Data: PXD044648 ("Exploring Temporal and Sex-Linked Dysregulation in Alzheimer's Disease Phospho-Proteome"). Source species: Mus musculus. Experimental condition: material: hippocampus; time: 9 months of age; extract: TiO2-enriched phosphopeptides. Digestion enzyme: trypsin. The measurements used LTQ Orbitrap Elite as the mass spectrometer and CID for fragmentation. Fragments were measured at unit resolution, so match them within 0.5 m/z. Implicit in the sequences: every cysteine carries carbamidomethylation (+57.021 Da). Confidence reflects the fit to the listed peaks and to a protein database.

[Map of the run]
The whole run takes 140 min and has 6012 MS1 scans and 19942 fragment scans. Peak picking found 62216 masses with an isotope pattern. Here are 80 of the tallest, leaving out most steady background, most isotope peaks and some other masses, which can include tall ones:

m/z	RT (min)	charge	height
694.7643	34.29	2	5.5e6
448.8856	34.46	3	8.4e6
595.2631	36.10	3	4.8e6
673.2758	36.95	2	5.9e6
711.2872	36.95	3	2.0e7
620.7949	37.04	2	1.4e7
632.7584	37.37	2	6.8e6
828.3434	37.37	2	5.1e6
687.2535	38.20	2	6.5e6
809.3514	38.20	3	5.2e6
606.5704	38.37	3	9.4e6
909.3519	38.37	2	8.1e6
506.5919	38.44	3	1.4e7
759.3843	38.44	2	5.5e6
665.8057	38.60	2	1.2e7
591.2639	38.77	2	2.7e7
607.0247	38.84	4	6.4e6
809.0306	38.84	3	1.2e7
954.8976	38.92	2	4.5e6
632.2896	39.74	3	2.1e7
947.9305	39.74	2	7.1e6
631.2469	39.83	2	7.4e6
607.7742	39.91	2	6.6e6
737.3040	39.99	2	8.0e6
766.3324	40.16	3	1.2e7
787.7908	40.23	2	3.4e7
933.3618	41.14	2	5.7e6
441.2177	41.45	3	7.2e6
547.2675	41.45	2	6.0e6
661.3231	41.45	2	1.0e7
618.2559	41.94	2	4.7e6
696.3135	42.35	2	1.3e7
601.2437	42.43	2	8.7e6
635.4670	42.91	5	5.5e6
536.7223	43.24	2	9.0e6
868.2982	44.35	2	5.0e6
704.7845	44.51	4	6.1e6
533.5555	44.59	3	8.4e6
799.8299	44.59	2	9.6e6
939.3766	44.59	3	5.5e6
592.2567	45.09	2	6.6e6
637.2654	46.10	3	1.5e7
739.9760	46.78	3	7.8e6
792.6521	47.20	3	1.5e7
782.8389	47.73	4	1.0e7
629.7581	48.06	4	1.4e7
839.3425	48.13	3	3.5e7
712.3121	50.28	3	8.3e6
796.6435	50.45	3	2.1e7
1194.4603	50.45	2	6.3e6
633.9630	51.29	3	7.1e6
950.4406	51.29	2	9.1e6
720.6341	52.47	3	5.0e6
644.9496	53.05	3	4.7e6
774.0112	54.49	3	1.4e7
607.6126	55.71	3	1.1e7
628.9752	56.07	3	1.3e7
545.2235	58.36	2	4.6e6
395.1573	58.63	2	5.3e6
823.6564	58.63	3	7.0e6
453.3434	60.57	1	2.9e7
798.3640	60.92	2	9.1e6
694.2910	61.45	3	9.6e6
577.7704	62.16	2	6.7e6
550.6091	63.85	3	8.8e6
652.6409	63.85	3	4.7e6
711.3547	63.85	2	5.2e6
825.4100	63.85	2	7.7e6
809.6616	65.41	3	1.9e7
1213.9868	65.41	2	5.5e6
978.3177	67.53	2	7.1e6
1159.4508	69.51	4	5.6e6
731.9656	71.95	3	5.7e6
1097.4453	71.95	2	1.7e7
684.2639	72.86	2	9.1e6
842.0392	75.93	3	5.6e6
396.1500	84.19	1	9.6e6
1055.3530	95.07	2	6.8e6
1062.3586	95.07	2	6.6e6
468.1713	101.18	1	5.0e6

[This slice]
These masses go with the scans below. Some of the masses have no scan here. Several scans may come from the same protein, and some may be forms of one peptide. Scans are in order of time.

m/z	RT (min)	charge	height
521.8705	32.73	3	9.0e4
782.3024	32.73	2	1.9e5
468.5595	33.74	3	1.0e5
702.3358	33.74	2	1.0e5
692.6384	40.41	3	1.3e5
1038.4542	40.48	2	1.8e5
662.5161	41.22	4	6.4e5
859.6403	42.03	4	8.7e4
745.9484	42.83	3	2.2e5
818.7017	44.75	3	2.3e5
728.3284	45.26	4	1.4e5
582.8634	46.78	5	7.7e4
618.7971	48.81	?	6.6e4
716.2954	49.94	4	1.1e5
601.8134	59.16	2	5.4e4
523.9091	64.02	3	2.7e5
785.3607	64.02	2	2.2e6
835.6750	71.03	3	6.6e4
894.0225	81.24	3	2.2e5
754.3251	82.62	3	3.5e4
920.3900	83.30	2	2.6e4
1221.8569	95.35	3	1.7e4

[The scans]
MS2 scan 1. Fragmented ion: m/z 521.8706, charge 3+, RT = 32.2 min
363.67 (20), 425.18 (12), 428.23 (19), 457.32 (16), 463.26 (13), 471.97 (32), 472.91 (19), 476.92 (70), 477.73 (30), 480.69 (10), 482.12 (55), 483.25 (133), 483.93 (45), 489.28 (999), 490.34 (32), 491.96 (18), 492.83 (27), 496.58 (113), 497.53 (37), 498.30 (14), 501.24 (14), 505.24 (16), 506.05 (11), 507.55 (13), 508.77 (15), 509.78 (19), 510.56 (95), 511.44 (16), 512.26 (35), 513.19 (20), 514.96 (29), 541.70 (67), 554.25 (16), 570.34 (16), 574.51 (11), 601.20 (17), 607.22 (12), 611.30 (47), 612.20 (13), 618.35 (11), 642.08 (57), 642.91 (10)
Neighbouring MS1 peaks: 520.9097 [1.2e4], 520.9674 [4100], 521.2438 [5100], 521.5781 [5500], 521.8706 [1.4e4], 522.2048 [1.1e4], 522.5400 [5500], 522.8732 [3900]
Interpretation: KAEGAGT[+79.9663]EEEGT[+79.9663]PK (0.90)
From: Brain acid soluble protein 1 (Basp1, Q91XV3)
Fragment matches:
482.12 y4+
611.30 y5+
541.70 b10++
363.67 b8-H3PO4++
492.83 b10-H3PO4++
489.28 prec-H3PO4+++
612.20 y5+ isotope

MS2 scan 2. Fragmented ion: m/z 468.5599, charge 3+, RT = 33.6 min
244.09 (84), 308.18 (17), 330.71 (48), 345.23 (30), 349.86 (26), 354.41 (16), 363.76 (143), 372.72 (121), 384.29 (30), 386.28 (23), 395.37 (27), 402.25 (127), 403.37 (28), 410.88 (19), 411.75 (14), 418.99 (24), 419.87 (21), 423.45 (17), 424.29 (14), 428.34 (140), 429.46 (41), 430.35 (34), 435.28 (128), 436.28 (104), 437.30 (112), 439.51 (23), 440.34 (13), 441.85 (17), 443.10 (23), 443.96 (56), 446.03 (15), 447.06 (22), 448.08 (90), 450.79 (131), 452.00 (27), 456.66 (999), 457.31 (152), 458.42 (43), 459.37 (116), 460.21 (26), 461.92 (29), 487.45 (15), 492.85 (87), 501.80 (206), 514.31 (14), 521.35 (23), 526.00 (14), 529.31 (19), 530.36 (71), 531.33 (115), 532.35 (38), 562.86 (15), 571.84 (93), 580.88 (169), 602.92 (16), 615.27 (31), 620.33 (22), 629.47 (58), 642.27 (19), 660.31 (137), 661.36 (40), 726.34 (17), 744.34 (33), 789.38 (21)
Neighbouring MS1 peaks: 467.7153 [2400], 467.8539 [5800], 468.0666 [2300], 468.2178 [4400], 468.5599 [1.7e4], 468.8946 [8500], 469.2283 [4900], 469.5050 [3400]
Interpretation: KAEGAGTEEEGTPK (0.99)
From: Brain acid soluble protein 1 (Basp1, Q91XV3)
Fragment matches:
244.09 y2+
345.23 y3+
402.25 y4+
531.33 y5+
660.31 y6+
330.71 y6++
789.38 y7+
395.37 y7++
457.31 b5+
615.27 b7+
744.34 b8+
372.72 b8++
501.80 b10++
530.36 b11++
580.88 b12++
384.29 y4-H2O+
363.76 b8-H2O++
428.34 b9-H2O++
492.85 b10-H2O++
571.84 b12-H2O++
403.37 y4+ isotope
458.42 b5+ isotope
532.35 y5+ isotope
661.36 y6+ isotope

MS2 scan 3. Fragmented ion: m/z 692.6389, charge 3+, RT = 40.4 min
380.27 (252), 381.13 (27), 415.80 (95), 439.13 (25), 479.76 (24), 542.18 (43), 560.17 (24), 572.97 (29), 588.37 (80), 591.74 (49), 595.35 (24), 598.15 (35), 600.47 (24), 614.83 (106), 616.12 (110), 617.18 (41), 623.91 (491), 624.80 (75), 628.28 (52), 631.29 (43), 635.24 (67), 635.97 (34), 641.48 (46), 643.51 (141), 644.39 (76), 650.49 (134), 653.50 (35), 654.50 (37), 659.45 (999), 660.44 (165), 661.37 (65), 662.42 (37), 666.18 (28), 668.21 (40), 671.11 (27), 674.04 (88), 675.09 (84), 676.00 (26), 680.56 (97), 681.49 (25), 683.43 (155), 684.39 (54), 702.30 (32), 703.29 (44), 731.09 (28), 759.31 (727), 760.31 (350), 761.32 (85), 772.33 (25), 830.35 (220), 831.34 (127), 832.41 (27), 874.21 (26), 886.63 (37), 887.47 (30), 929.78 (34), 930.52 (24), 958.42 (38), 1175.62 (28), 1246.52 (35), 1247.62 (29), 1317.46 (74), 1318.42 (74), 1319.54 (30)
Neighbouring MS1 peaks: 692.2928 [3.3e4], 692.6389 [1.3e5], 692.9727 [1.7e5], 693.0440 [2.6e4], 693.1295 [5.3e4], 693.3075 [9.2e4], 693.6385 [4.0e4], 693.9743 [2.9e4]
Interpretation: AGEASAESTGAADGAAPEEGEAK (0.90)
From: Brain acid soluble protein 1 (Basp1, Q91XV3)
Fragment matches:
759.31 y7+
380.27 y7++
830.35 y8+
415.80 y8++
958.42 y10+
874.21 y19++
616.12 b7+
703.29 b8+
588.37 b14++
1246.52 b15+
623.91 b15++
1317.46 b16+
659.45 b16++
772.33 b18++
929.78 b21++
598.15 b7-H2O+
614.83 b15-H2O++
650.49 b16-H2O++
617.18 b7+ isotope
760.31 y7+ isotope
831.34 y8+ isotope
1247.62 b15+ isotope
1318.42 b16+ isotope

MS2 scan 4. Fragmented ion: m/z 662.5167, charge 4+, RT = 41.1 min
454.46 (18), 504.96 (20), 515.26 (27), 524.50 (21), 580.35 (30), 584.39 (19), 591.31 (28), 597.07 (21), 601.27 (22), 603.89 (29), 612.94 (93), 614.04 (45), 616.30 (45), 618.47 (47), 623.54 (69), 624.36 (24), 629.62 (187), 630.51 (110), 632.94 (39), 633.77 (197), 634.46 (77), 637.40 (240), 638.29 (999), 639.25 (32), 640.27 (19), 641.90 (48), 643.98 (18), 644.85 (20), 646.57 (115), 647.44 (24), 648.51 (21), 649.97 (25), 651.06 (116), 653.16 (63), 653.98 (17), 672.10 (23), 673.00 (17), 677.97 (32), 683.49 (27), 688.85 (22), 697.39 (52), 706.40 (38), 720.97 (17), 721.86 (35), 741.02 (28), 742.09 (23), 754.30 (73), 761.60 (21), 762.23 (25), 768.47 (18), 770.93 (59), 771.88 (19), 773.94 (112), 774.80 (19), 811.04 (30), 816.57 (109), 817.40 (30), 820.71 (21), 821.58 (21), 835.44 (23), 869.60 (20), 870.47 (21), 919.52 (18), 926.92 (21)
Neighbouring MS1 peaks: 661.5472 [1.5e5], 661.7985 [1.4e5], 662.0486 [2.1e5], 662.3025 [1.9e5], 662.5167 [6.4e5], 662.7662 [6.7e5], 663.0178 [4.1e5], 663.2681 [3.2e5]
Interpretation: AEKPSALNS[+79.9663]EEETHEQS[+79.9663]TEQDK (0.55) / AEKPSALNS[+79.9663]EEETHEQST[+79.9663]EQDK (0.25) / AEKPSALNS[+79.9663]EEET[+79.9663]HEQSTEQDK (0.10)
From: SPARC-like protein 1 (Sparcl1, P70663)
Fragment matches, taking the likeliest candidate:
612.94 y14+++
651.06 y15+++
773.94 y19+++
816.57 y20+++
634.46 b12-H3PO4++
638.29 prec-H3PO4++++

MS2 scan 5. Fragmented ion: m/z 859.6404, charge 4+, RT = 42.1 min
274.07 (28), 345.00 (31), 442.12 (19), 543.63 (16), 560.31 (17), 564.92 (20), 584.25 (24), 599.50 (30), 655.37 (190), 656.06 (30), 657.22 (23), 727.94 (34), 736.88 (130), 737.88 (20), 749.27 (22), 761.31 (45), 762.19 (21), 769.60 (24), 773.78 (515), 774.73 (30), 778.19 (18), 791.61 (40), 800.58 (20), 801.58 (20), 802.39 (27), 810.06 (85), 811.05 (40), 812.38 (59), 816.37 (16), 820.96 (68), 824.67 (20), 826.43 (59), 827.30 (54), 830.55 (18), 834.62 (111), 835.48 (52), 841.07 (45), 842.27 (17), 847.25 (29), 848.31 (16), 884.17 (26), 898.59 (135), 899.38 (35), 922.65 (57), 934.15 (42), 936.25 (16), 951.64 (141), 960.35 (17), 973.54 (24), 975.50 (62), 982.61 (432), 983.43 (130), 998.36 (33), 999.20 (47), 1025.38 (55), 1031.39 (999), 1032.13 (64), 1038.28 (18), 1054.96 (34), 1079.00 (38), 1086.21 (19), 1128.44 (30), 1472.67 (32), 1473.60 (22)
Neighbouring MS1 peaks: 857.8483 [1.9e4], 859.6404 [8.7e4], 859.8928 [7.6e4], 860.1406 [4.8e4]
Interpretation: SDAAPAASDSKPSSAEPAPSSKET[+79.9663]PAASEAPSSAAK (0.35) / SDAAPAASDSKPSSAEPAPSS[+79.9663]KETPAASEAPSSAAK (0.20) / SDAAPAASDSKPSSAEPAPS[+79.9663]SKETPAASEAPSSAAK (0.20) / SDAAPAASDSKPSSAEPAPSSKETPAAS[+79.9663]EAPSSAAK (0.05)
From: Brain acid soluble protein 1 (Basp1, Q91XV3)
Fragment matches, taking the likeliest candidate:
560.31 y6+
847.25 y9+
898.59 y18++
982.61 y20++
655.37 y20+++
951.64 y29+++
1031.39 y32+++
274.07 b3+
345.00 b4+
584.25 b7+
1472.67 b16+
736.88 b16++
820.96 b18++
848.31 y9+ isotope
1473.60 b16+ isotope

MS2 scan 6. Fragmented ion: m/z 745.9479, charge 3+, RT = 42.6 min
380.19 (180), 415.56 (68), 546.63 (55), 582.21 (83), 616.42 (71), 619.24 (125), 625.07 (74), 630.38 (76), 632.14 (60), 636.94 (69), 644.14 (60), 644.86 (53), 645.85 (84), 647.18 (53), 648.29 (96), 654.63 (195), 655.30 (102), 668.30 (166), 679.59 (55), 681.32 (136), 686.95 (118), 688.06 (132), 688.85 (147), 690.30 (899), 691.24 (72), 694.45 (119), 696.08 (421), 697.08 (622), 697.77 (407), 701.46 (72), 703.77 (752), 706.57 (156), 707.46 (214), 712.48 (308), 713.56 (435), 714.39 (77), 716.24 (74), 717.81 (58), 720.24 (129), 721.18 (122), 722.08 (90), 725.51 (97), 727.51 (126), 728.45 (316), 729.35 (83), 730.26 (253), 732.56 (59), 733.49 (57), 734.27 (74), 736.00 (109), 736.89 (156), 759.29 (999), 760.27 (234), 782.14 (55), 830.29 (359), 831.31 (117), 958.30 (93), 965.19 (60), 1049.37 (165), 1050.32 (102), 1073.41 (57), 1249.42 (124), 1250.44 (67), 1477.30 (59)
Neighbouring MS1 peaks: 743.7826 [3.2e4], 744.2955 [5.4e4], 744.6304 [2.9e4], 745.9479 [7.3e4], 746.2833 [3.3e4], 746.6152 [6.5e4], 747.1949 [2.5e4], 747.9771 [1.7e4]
Interpretation: AGEAS[+79.9663]AES[+79.9663]TGAADGAAPEEGEAK (0.45) / AGEAS[+79.9663]AEST[+79.9663]GAADGAAPEEGEAK (0.35) / AGEASAES[+79.9663]T[+79.9663]GAADGAAPEEGEAK (0.10)
From: Brain acid soluble protein 1 (Basp1, Q91XV3)
Fragment matches, taking the likeliest candidate:
759.29 y7+
380.19 y7++
830.29 y8+
415.56 y8++
958.30 y10+
1073.41 y11+
636.94 y14++
696.08 b7+
546.63 b11++
582.21 b12++
668.30 b14++
703.77 b15++
1477.30 b16+
644.14 y6-H2O+
619.24 b14-H3PO4++
654.63 b15-H3PO4++
690.30 b16-H3PO4++
730.26 b16-H2O++
713.56 prec-H3PO4+++
760.27 y7+ isotope
831.31 y8+ isotope

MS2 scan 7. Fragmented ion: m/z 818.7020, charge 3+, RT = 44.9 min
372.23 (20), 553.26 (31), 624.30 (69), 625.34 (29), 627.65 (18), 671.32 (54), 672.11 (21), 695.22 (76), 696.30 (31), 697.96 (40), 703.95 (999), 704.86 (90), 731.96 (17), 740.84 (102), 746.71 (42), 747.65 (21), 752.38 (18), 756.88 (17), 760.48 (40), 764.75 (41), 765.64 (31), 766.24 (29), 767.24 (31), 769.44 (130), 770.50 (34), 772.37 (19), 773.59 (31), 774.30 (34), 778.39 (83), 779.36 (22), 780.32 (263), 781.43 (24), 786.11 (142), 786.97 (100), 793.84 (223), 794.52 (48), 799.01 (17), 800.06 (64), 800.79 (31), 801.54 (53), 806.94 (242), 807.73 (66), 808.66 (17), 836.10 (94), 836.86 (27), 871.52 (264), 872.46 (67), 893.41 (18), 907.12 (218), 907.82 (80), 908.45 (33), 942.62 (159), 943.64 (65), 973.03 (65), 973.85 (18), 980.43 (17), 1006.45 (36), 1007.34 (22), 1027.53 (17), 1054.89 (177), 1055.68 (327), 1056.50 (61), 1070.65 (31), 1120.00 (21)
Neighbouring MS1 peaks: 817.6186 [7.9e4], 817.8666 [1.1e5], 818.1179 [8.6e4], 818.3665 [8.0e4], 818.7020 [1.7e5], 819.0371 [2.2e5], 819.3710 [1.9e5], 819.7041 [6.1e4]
Interpretation: ESEPQAAADATEVKES[+79.9663]TEEKPK (0.60) / ESEPQAAADATEVKEST[+79.9663]EEKPK (0.35)
From: Brain acid soluble protein 1 (Basp1, Q91XV3)
Fragment matches, taking the likeliest candidate:
778.39 y13++
836.10 y14++
871.52 y15++
907.12 y16++
942.62 y17++
1054.89 y19++
703.95 y19+++
769.44 y13-H2O++
1070.65 y20-H3PO4++
740.84 y20-H2O+++
553.26 b5-H2O+
624.30 b6-H2O+
766.24 b8-H2O+
786.11 prec-H3PO4+++

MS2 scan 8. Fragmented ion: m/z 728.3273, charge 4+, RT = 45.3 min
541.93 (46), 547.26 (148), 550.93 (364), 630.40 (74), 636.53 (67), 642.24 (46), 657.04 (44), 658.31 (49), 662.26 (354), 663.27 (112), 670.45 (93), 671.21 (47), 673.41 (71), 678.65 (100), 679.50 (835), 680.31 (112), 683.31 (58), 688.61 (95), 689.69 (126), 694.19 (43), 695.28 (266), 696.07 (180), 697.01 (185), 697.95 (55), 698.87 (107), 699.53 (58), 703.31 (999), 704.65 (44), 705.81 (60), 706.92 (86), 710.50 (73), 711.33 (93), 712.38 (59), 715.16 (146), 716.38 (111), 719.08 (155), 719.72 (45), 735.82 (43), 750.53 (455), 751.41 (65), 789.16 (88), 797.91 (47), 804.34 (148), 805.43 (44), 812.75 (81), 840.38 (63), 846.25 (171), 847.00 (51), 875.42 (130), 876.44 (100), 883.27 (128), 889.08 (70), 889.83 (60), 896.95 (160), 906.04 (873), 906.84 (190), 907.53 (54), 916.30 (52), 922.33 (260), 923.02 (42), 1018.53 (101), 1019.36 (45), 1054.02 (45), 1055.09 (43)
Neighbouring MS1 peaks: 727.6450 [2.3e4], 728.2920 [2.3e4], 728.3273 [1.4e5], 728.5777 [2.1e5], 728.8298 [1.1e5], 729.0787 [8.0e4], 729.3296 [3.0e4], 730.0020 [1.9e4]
Interpretation: KAEGAGTEEEGT[+79.9663]PKESEPQAAADATEVK (0.60) / KAEGAGT[+79.9663]EEEGTPKESEPQAAADATEVK (0.25)
From: Brain acid soluble protein 1 (Basp1, Q91XV3)
Fragment matches, taking the likeliest candidate:
547.26 y5+
662.26 y6+
804.34 y8+
875.42 y9+
550.93 y11++
797.91 b15++
906.04 b17++
1018.53 b19++
679.50 b19+++
1054.02 b20++
750.53 b22+++
846.25 b25+++
896.95 b17-H2O++
663.27 y6+ isotope
805.43 y8+ isotope

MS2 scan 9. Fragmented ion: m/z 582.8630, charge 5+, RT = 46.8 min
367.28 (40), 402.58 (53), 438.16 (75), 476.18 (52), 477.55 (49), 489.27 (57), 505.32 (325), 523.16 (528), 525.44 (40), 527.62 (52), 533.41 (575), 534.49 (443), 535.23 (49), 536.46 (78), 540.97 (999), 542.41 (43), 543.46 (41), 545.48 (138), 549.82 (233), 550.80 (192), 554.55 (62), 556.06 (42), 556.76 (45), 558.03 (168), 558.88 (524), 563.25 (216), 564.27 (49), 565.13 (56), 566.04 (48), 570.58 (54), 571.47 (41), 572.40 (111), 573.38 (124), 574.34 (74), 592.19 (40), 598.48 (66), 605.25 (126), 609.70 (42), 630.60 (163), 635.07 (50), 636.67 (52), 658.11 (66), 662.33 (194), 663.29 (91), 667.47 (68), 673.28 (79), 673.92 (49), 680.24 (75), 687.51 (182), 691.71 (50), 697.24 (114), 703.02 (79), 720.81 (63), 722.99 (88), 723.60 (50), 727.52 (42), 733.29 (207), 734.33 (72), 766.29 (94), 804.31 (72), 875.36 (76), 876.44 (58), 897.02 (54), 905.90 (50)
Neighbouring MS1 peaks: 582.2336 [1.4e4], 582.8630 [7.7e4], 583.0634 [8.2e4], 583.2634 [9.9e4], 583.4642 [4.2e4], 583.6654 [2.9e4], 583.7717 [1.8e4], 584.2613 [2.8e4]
Interpretation: KAEGAGTEEEGT[+79.9663]PKESEPQAAADATEVK (0.60) / KAEGAGT[+79.9663]EEEGTPKESEPQAAADATEVK (0.25) / KAEGAGTEEEGTPKES[+79.9663]EPQAAADATEVK (0.10)
From: Brain acid soluble protein 1 (Basp1, Q91XV3)
Fragment matches, taking the likeliest candidate:
476.18 y4+
662.33 y6+
804.31 y8+
875.36 y9+
766.29 y21+++
733.29 y7+ or b14++
563.25 prec-H3PO4^5
663.29 y6+ isotope

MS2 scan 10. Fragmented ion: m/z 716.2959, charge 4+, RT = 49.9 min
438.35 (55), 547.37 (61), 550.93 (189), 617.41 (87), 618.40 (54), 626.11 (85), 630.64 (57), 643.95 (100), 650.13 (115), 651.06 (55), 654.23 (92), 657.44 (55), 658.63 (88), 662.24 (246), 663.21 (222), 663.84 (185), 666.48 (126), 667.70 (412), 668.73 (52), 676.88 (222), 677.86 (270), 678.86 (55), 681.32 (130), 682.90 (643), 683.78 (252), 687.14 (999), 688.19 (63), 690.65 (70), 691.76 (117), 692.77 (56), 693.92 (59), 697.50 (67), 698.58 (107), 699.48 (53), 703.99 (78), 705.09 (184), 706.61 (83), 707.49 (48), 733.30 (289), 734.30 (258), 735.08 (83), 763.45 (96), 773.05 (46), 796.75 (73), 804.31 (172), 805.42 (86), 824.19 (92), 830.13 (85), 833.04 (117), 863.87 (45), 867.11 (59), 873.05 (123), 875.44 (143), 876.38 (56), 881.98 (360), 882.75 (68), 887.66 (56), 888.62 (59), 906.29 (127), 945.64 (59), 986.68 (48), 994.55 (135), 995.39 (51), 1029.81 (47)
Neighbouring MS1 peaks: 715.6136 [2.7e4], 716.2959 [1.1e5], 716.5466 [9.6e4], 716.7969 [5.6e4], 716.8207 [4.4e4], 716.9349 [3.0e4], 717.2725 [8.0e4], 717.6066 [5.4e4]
Interpretation: AEGAGT[+79.9663]EEEGT[+79.9663]PKESEPQAAADATEVK (0.65) / AEGAGTEEEGT[+79.9663]PKES[+79.9663]EPQAAADATEVK (0.15) / AEGAGT[+79.9663]EEEGTPKES[+79.9663]EPQAAADATEVK (0.10)
From: Brain acid soluble protein 1 (Basp1, Q91XV3)
Fragment matches, taking the likeliest candidate:
547.37 y5+
662.24 y6+
733.30 y7+
804.31 y8+
875.44 y9+
550.93 y11++
658.63 y13++
881.98 b16++
994.55 b18++
1029.81 b19++
833.04 b16-H3PO4++
691.76 prec-H3PO4++++
805.42 y8+ isotope
876.38 y9+ isotope

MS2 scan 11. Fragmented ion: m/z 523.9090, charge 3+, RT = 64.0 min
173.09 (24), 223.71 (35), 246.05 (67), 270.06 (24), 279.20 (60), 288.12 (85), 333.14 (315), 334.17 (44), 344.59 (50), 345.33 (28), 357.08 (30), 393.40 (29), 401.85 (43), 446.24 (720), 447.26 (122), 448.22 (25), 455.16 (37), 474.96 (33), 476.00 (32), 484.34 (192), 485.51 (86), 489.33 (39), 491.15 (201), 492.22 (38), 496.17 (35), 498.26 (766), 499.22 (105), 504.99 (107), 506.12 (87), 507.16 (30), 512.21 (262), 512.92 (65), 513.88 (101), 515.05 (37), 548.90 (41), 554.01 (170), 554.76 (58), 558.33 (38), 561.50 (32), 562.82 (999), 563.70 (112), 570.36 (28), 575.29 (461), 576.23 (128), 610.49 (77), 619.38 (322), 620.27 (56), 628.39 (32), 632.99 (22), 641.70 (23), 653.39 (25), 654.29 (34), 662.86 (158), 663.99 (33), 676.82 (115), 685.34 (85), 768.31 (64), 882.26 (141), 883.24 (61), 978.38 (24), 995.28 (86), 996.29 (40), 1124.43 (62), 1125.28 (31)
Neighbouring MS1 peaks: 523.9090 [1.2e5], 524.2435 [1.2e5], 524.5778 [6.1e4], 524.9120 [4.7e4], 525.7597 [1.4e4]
Interpretation: SLSS[+79.9663]PTDNLELSAR (0.90) / SLS[+79.9663]SPTDNLELSAR (0.05)
From: ARF GTPase-activating protein GIT1 (Git1, Q68FF6)
Fragment matches, taking the likeliest candidate:
246.05 y2+
333.14 y3+
446.24 y4+
223.71 y4++
575.29 y5+
401.85 y7++
641.70 y11++
685.34 y12++
288.12 b3+
455.16 b4+
768.31 b7+
882.26 b8+
995.28 b9+
498.26 b9++
1124.43 b10+
562.82 b10++
619.38 b11++
662.86 b12++
270.06 b3-H2O+
357.08 b4-H3PO4+
978.38 b9-NH3+
513.88 b10-H3PO4++
570.36 b11-H3PO4++
173.09 a2+
491.15 prec-H3PO4+++
447.26 y4+ isotope
576.23 y5+ isotope
883.24 b8+ isotope
996.29 b9+ isotope
1125.28 b10+ isotope

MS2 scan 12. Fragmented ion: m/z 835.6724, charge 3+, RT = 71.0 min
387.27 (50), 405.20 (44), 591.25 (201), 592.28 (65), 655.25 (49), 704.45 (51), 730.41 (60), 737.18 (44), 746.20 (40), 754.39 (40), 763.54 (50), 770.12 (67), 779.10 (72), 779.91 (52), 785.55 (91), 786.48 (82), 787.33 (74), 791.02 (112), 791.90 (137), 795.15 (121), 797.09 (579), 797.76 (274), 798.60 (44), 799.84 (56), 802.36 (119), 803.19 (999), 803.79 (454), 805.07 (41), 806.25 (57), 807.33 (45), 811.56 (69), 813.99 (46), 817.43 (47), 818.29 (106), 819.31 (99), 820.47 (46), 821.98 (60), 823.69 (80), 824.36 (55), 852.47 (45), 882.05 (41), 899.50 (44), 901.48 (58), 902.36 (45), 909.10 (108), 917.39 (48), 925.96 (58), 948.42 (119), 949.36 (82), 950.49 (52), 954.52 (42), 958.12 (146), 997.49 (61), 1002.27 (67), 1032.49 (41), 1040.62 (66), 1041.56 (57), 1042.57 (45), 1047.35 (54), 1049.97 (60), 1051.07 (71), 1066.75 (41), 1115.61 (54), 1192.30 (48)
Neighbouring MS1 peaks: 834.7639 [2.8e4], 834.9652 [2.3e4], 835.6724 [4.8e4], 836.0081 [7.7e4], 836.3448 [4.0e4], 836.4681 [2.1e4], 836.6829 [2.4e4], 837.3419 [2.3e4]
Interpretation: ERIQQFDDGGS[+79.9663]DEEDIWEEK (0.99)
From: Serine/threonine-protein phosphatase 6 regulatory subunit 3 (Ppp6r3, Q922D4)
Fragment matches:
405.20 y3+
591.25 y4+
704.45 y5+
948.42 y7+
925.96 y15++
655.25 b5+
802.36 b6+
917.39 b7+
1032.49 b8+
901.48 b15++
958.12 b16++
1051.07 b17++
1115.61 b18++
803.79 y14-H3PO4++
899.50 b7-H2O+
730.41 b13-H3PO4++
909.10 b16-H3PO4++
795.15 y13++ or b14-H3PO4++
803.19 prec-H3PO4+++
592.28 y4+ isotope
949.36 y7+ isotope

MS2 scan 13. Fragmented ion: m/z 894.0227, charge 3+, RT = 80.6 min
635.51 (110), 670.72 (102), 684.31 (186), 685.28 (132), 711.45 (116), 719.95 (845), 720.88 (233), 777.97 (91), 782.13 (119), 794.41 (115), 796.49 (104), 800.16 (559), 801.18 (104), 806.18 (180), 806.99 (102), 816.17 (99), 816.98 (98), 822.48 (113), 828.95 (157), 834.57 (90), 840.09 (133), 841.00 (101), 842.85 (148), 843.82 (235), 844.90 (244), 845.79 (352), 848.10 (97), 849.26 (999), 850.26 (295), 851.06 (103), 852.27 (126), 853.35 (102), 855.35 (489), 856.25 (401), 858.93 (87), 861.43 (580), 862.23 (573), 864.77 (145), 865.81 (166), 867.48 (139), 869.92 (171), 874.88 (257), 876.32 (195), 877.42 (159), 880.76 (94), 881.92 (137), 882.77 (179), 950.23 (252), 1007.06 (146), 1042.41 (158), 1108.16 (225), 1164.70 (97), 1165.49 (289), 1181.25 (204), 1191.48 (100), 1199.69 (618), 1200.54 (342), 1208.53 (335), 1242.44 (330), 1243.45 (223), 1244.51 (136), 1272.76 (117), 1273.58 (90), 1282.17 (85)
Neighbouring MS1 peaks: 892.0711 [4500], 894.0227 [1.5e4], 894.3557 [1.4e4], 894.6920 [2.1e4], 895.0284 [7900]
Interpretation: EKEPAEGNES[+79.9663]SEAPS[+79.9663]PVNAMNSFV (0.55) / EKEPAEGNESS[+79.9663]EAPS[+79.9663]PVNAMNSFV (0.40)
From: Neuronal cell adhesion molecule (Nrcam, Q810U4)
Fragment matches, taking the likeliest candidate:
782.13 y7+
1242.44 y11+
855.35 b8+
719.95 b13++
1007.06 b18++
1042.41 b19++
1108.16 b20++
1208.53 b22++
1282.17 b23++
635.51 b12-H3PO4++
670.72 b13-H3PO4++
684.31 b6+ or b12++
861.43 prec-H3PO4+++
1243.45 y11+ isotope

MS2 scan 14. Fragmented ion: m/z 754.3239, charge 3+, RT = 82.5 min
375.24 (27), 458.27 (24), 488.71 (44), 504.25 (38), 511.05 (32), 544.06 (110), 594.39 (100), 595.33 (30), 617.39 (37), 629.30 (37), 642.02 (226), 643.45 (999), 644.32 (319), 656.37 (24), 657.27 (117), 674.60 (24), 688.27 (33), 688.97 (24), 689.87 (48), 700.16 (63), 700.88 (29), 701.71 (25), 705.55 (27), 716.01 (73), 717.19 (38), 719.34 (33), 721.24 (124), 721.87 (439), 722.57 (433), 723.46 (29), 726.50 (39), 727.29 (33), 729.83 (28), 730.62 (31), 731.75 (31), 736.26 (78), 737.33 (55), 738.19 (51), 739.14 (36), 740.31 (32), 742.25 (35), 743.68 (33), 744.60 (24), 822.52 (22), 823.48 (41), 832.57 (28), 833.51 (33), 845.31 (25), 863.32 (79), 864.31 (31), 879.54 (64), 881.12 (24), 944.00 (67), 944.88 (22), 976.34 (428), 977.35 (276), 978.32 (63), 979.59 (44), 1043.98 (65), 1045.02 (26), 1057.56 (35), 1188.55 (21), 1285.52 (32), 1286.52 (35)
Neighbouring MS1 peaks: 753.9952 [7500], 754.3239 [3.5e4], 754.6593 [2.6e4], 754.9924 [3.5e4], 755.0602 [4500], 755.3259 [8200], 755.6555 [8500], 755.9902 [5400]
Interpretation: HGAGDDYFIPS[+79.9663]QEFLEAER (0.99)
From: SPARC-like protein 1 (Sparcl1, P70663)
Fragment matches:
375.24 y3+
504.25 y4+
617.39 y5+
1188.55 y9+
1285.52 y10+
643.45 y10++
976.34 b9+
488.71 b9++
944.00 b16++
1043.98 b18++
594.39 y10-H3PO4++
721.87 prec-H3PO4+++
977.35 b9+ isotope

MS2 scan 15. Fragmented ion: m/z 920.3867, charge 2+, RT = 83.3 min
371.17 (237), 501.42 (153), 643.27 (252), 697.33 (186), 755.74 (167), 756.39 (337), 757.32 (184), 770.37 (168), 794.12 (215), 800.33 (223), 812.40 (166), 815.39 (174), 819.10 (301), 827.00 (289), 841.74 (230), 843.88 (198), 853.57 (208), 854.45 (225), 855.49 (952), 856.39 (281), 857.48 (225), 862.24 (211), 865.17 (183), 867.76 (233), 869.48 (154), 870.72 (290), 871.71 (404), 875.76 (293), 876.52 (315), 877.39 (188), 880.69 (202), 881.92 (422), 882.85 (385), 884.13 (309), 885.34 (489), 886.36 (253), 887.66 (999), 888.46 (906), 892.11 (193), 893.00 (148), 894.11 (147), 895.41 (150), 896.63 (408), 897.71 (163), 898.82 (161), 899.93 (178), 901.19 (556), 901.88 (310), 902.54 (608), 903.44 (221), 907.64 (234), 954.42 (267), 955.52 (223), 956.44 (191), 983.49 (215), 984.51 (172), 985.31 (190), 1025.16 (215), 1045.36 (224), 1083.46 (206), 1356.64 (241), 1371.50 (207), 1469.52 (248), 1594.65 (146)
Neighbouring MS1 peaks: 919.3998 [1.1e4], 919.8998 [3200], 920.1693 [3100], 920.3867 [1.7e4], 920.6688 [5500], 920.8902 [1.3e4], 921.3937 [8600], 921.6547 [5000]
Interpretation: S[+79.9663]SASAPDVDDPEAFPALA (0.35) / SSAS[+79.9663]APDVDDPEAFPALA (0.30) / SS[+79.9663]ASAPDVDDPEAFPALA (0.20)
From: SERPINE1 mRNA-binding protein 1 (Serbp1, Q9CY58)
Fragment matches, taking the likeliest candidate:
371.17 y4+
815.39 y8+
1045.36 y10+
1356.64 y13+
1025.16 b10+
1469.52 b14+
697.33 b8-H3PO4+
812.40 b9-H3PO4+
1371.50 b14-H3PO4+
871.71 prec-H3PO4++

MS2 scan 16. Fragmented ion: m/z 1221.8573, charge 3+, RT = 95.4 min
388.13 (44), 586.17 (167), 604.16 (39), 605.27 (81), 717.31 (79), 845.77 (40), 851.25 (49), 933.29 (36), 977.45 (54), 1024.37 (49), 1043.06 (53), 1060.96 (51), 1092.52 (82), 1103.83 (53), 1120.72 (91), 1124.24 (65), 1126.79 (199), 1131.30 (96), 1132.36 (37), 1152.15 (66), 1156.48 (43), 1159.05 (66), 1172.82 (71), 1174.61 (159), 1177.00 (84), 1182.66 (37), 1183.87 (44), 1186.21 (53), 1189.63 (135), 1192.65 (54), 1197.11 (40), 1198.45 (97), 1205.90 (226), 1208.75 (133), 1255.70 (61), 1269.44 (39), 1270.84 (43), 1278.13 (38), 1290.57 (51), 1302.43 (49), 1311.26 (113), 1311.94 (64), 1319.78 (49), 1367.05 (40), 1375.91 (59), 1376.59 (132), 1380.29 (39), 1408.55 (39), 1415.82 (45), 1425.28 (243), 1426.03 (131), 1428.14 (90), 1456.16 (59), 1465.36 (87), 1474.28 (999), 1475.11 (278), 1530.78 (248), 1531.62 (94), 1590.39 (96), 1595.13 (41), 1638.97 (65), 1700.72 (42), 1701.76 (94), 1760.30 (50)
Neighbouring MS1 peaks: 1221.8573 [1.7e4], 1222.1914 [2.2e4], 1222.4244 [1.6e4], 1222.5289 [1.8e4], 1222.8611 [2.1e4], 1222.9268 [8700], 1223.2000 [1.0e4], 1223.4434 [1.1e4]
Interpretation: [+42.0106]-MITSELPVLQDSTNETTAHS[+79.9663]DAGS[+79.9663]ELEETEVK (0.50) / [+42.0106]-MITSELPVLQDSTNETTAHSDAGS[+79.9663]ELEET[+79.9663]EVK (0.05) / [+42.0106]-MITSELPVLQDSTNETT[+79.9663]AHSDAGS[+79.9663]ELEETEVK (0.05) / [+42.0106]-MITSELPVLQDSTNETT[+79.9663]AHS[+79.9663]DAGSELEETEVK (0.05)
From: Cohesin subunit SA-1 (Stag1, Q9D3E6), if the peptide is right
Fragment matches, taking the likeliest candidate:
605.27 y5+
845.77 y14++
1103.83 y19++
1198.45 y21++
1255.70 y22++
1319.78 y23++
1426.03 y25++
1474.28 y26++
1530.78 y27++
1638.97 y29++
1126.79 y30+++
388.13 b3+
604.16 b5+
1269.44 b11+
1197.11 b21++
1270.84 y23-H3PO4++
1367.05 y24-H2O++
1120.72 y30-H2O+++
586.17 b5-H2O+
1183.87 b22-H3PO4++
1465.36 y26-H2O++ or b26++

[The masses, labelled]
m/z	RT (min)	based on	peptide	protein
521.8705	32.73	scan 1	KAEGAGT[+79.9663]EEEGT[+79.9663]PK	Basp1
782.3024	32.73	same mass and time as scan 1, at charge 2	KAEGAGT[+79.9663]EEEGT[+79.9663]PK	Basp1
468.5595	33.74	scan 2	KAEGAGTEEEGTPK	Basp1
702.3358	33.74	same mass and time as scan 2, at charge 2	KAEGAGTEEEGTPK	Basp1
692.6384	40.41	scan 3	AGEASAESTGAADGAAPEEGEAK	Basp1
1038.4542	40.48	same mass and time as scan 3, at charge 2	AGEASAESTGAADGAAPEEGEAK	Basp1
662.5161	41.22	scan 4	AEKPSALNS[+79.9663]EEETHEQS[+79.9663]TEQDK (site uncertain)	Sparcl1
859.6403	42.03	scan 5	SDAAPAASDSKPSSAEPAPSSKET[+79.9663]PAASEAPSSAAK (site uncertain)	Basp1
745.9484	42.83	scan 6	AGEAS[+79.9663]AES[+79.9663]TGAADGAAPEEGEAK (site uncertain)	Basp1
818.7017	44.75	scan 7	ESEPQAAADATEVKES[+79.9663]TEEKPK (site uncertain)	Basp1
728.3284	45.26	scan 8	KAEGAGTEEEGT[+79.9663]PKESEPQAAADATEVK (site uncertain)	Basp1
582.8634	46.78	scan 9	KAEGAGTEEEGT[+79.9663]PKESEPQAAADATEVK (site uncertain)	Basp1
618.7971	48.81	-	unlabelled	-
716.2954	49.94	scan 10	AEGAGT[+79.9663]EEEGT[+79.9663]PKESEPQAAADATEVK (site uncertain)	Basp1
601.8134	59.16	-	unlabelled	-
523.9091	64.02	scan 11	SLSS[+79.9663]PTDNLELSAR (site uncertain)	Git1
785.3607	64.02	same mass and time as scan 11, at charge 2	SLSS[+79.9663]PTDNLELSAR (site uncertain)	Git1
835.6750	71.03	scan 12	ERIQQFDDGGS[+79.9663]DEEDIWEEK	Ppp6r3
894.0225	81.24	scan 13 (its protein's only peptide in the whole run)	EKEPAEGNES[+79.9663]SEAPS[+79.9663]PVNAMNSFV (site uncertain)	Nrcam (rests on one peptide)
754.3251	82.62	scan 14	HGAGDDYFIPS[+79.9663]QEFLEAER	Sparcl1
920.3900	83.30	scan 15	S[+79.9663]SASAPDVDDPEAFPALA (site uncertain)	Serbp1
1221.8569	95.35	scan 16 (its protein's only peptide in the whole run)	[+42.0106]-MITSELPVLQDSTNETTAHS[+79.9663]DAGS[+79.9663]ELEETEVK (uncertain)	Stag1, if the peptide is right (rests on one peptide)

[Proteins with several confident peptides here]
- Scans 1, 2, 3, 5, 6, 7, 8, 9 and 10: 6 peptides of Brain acid soluble protein 1 (Basp1, Q91XV3). These scans cover residues 25-60, 124-146 and 160-195 of its 226 residues.
- Scans 4 and 14: 2 peptides of SPARC-like protein 1 (Sparcl1, P70663). These scans cover residues 62-83 and 343-361 of its 650 residues.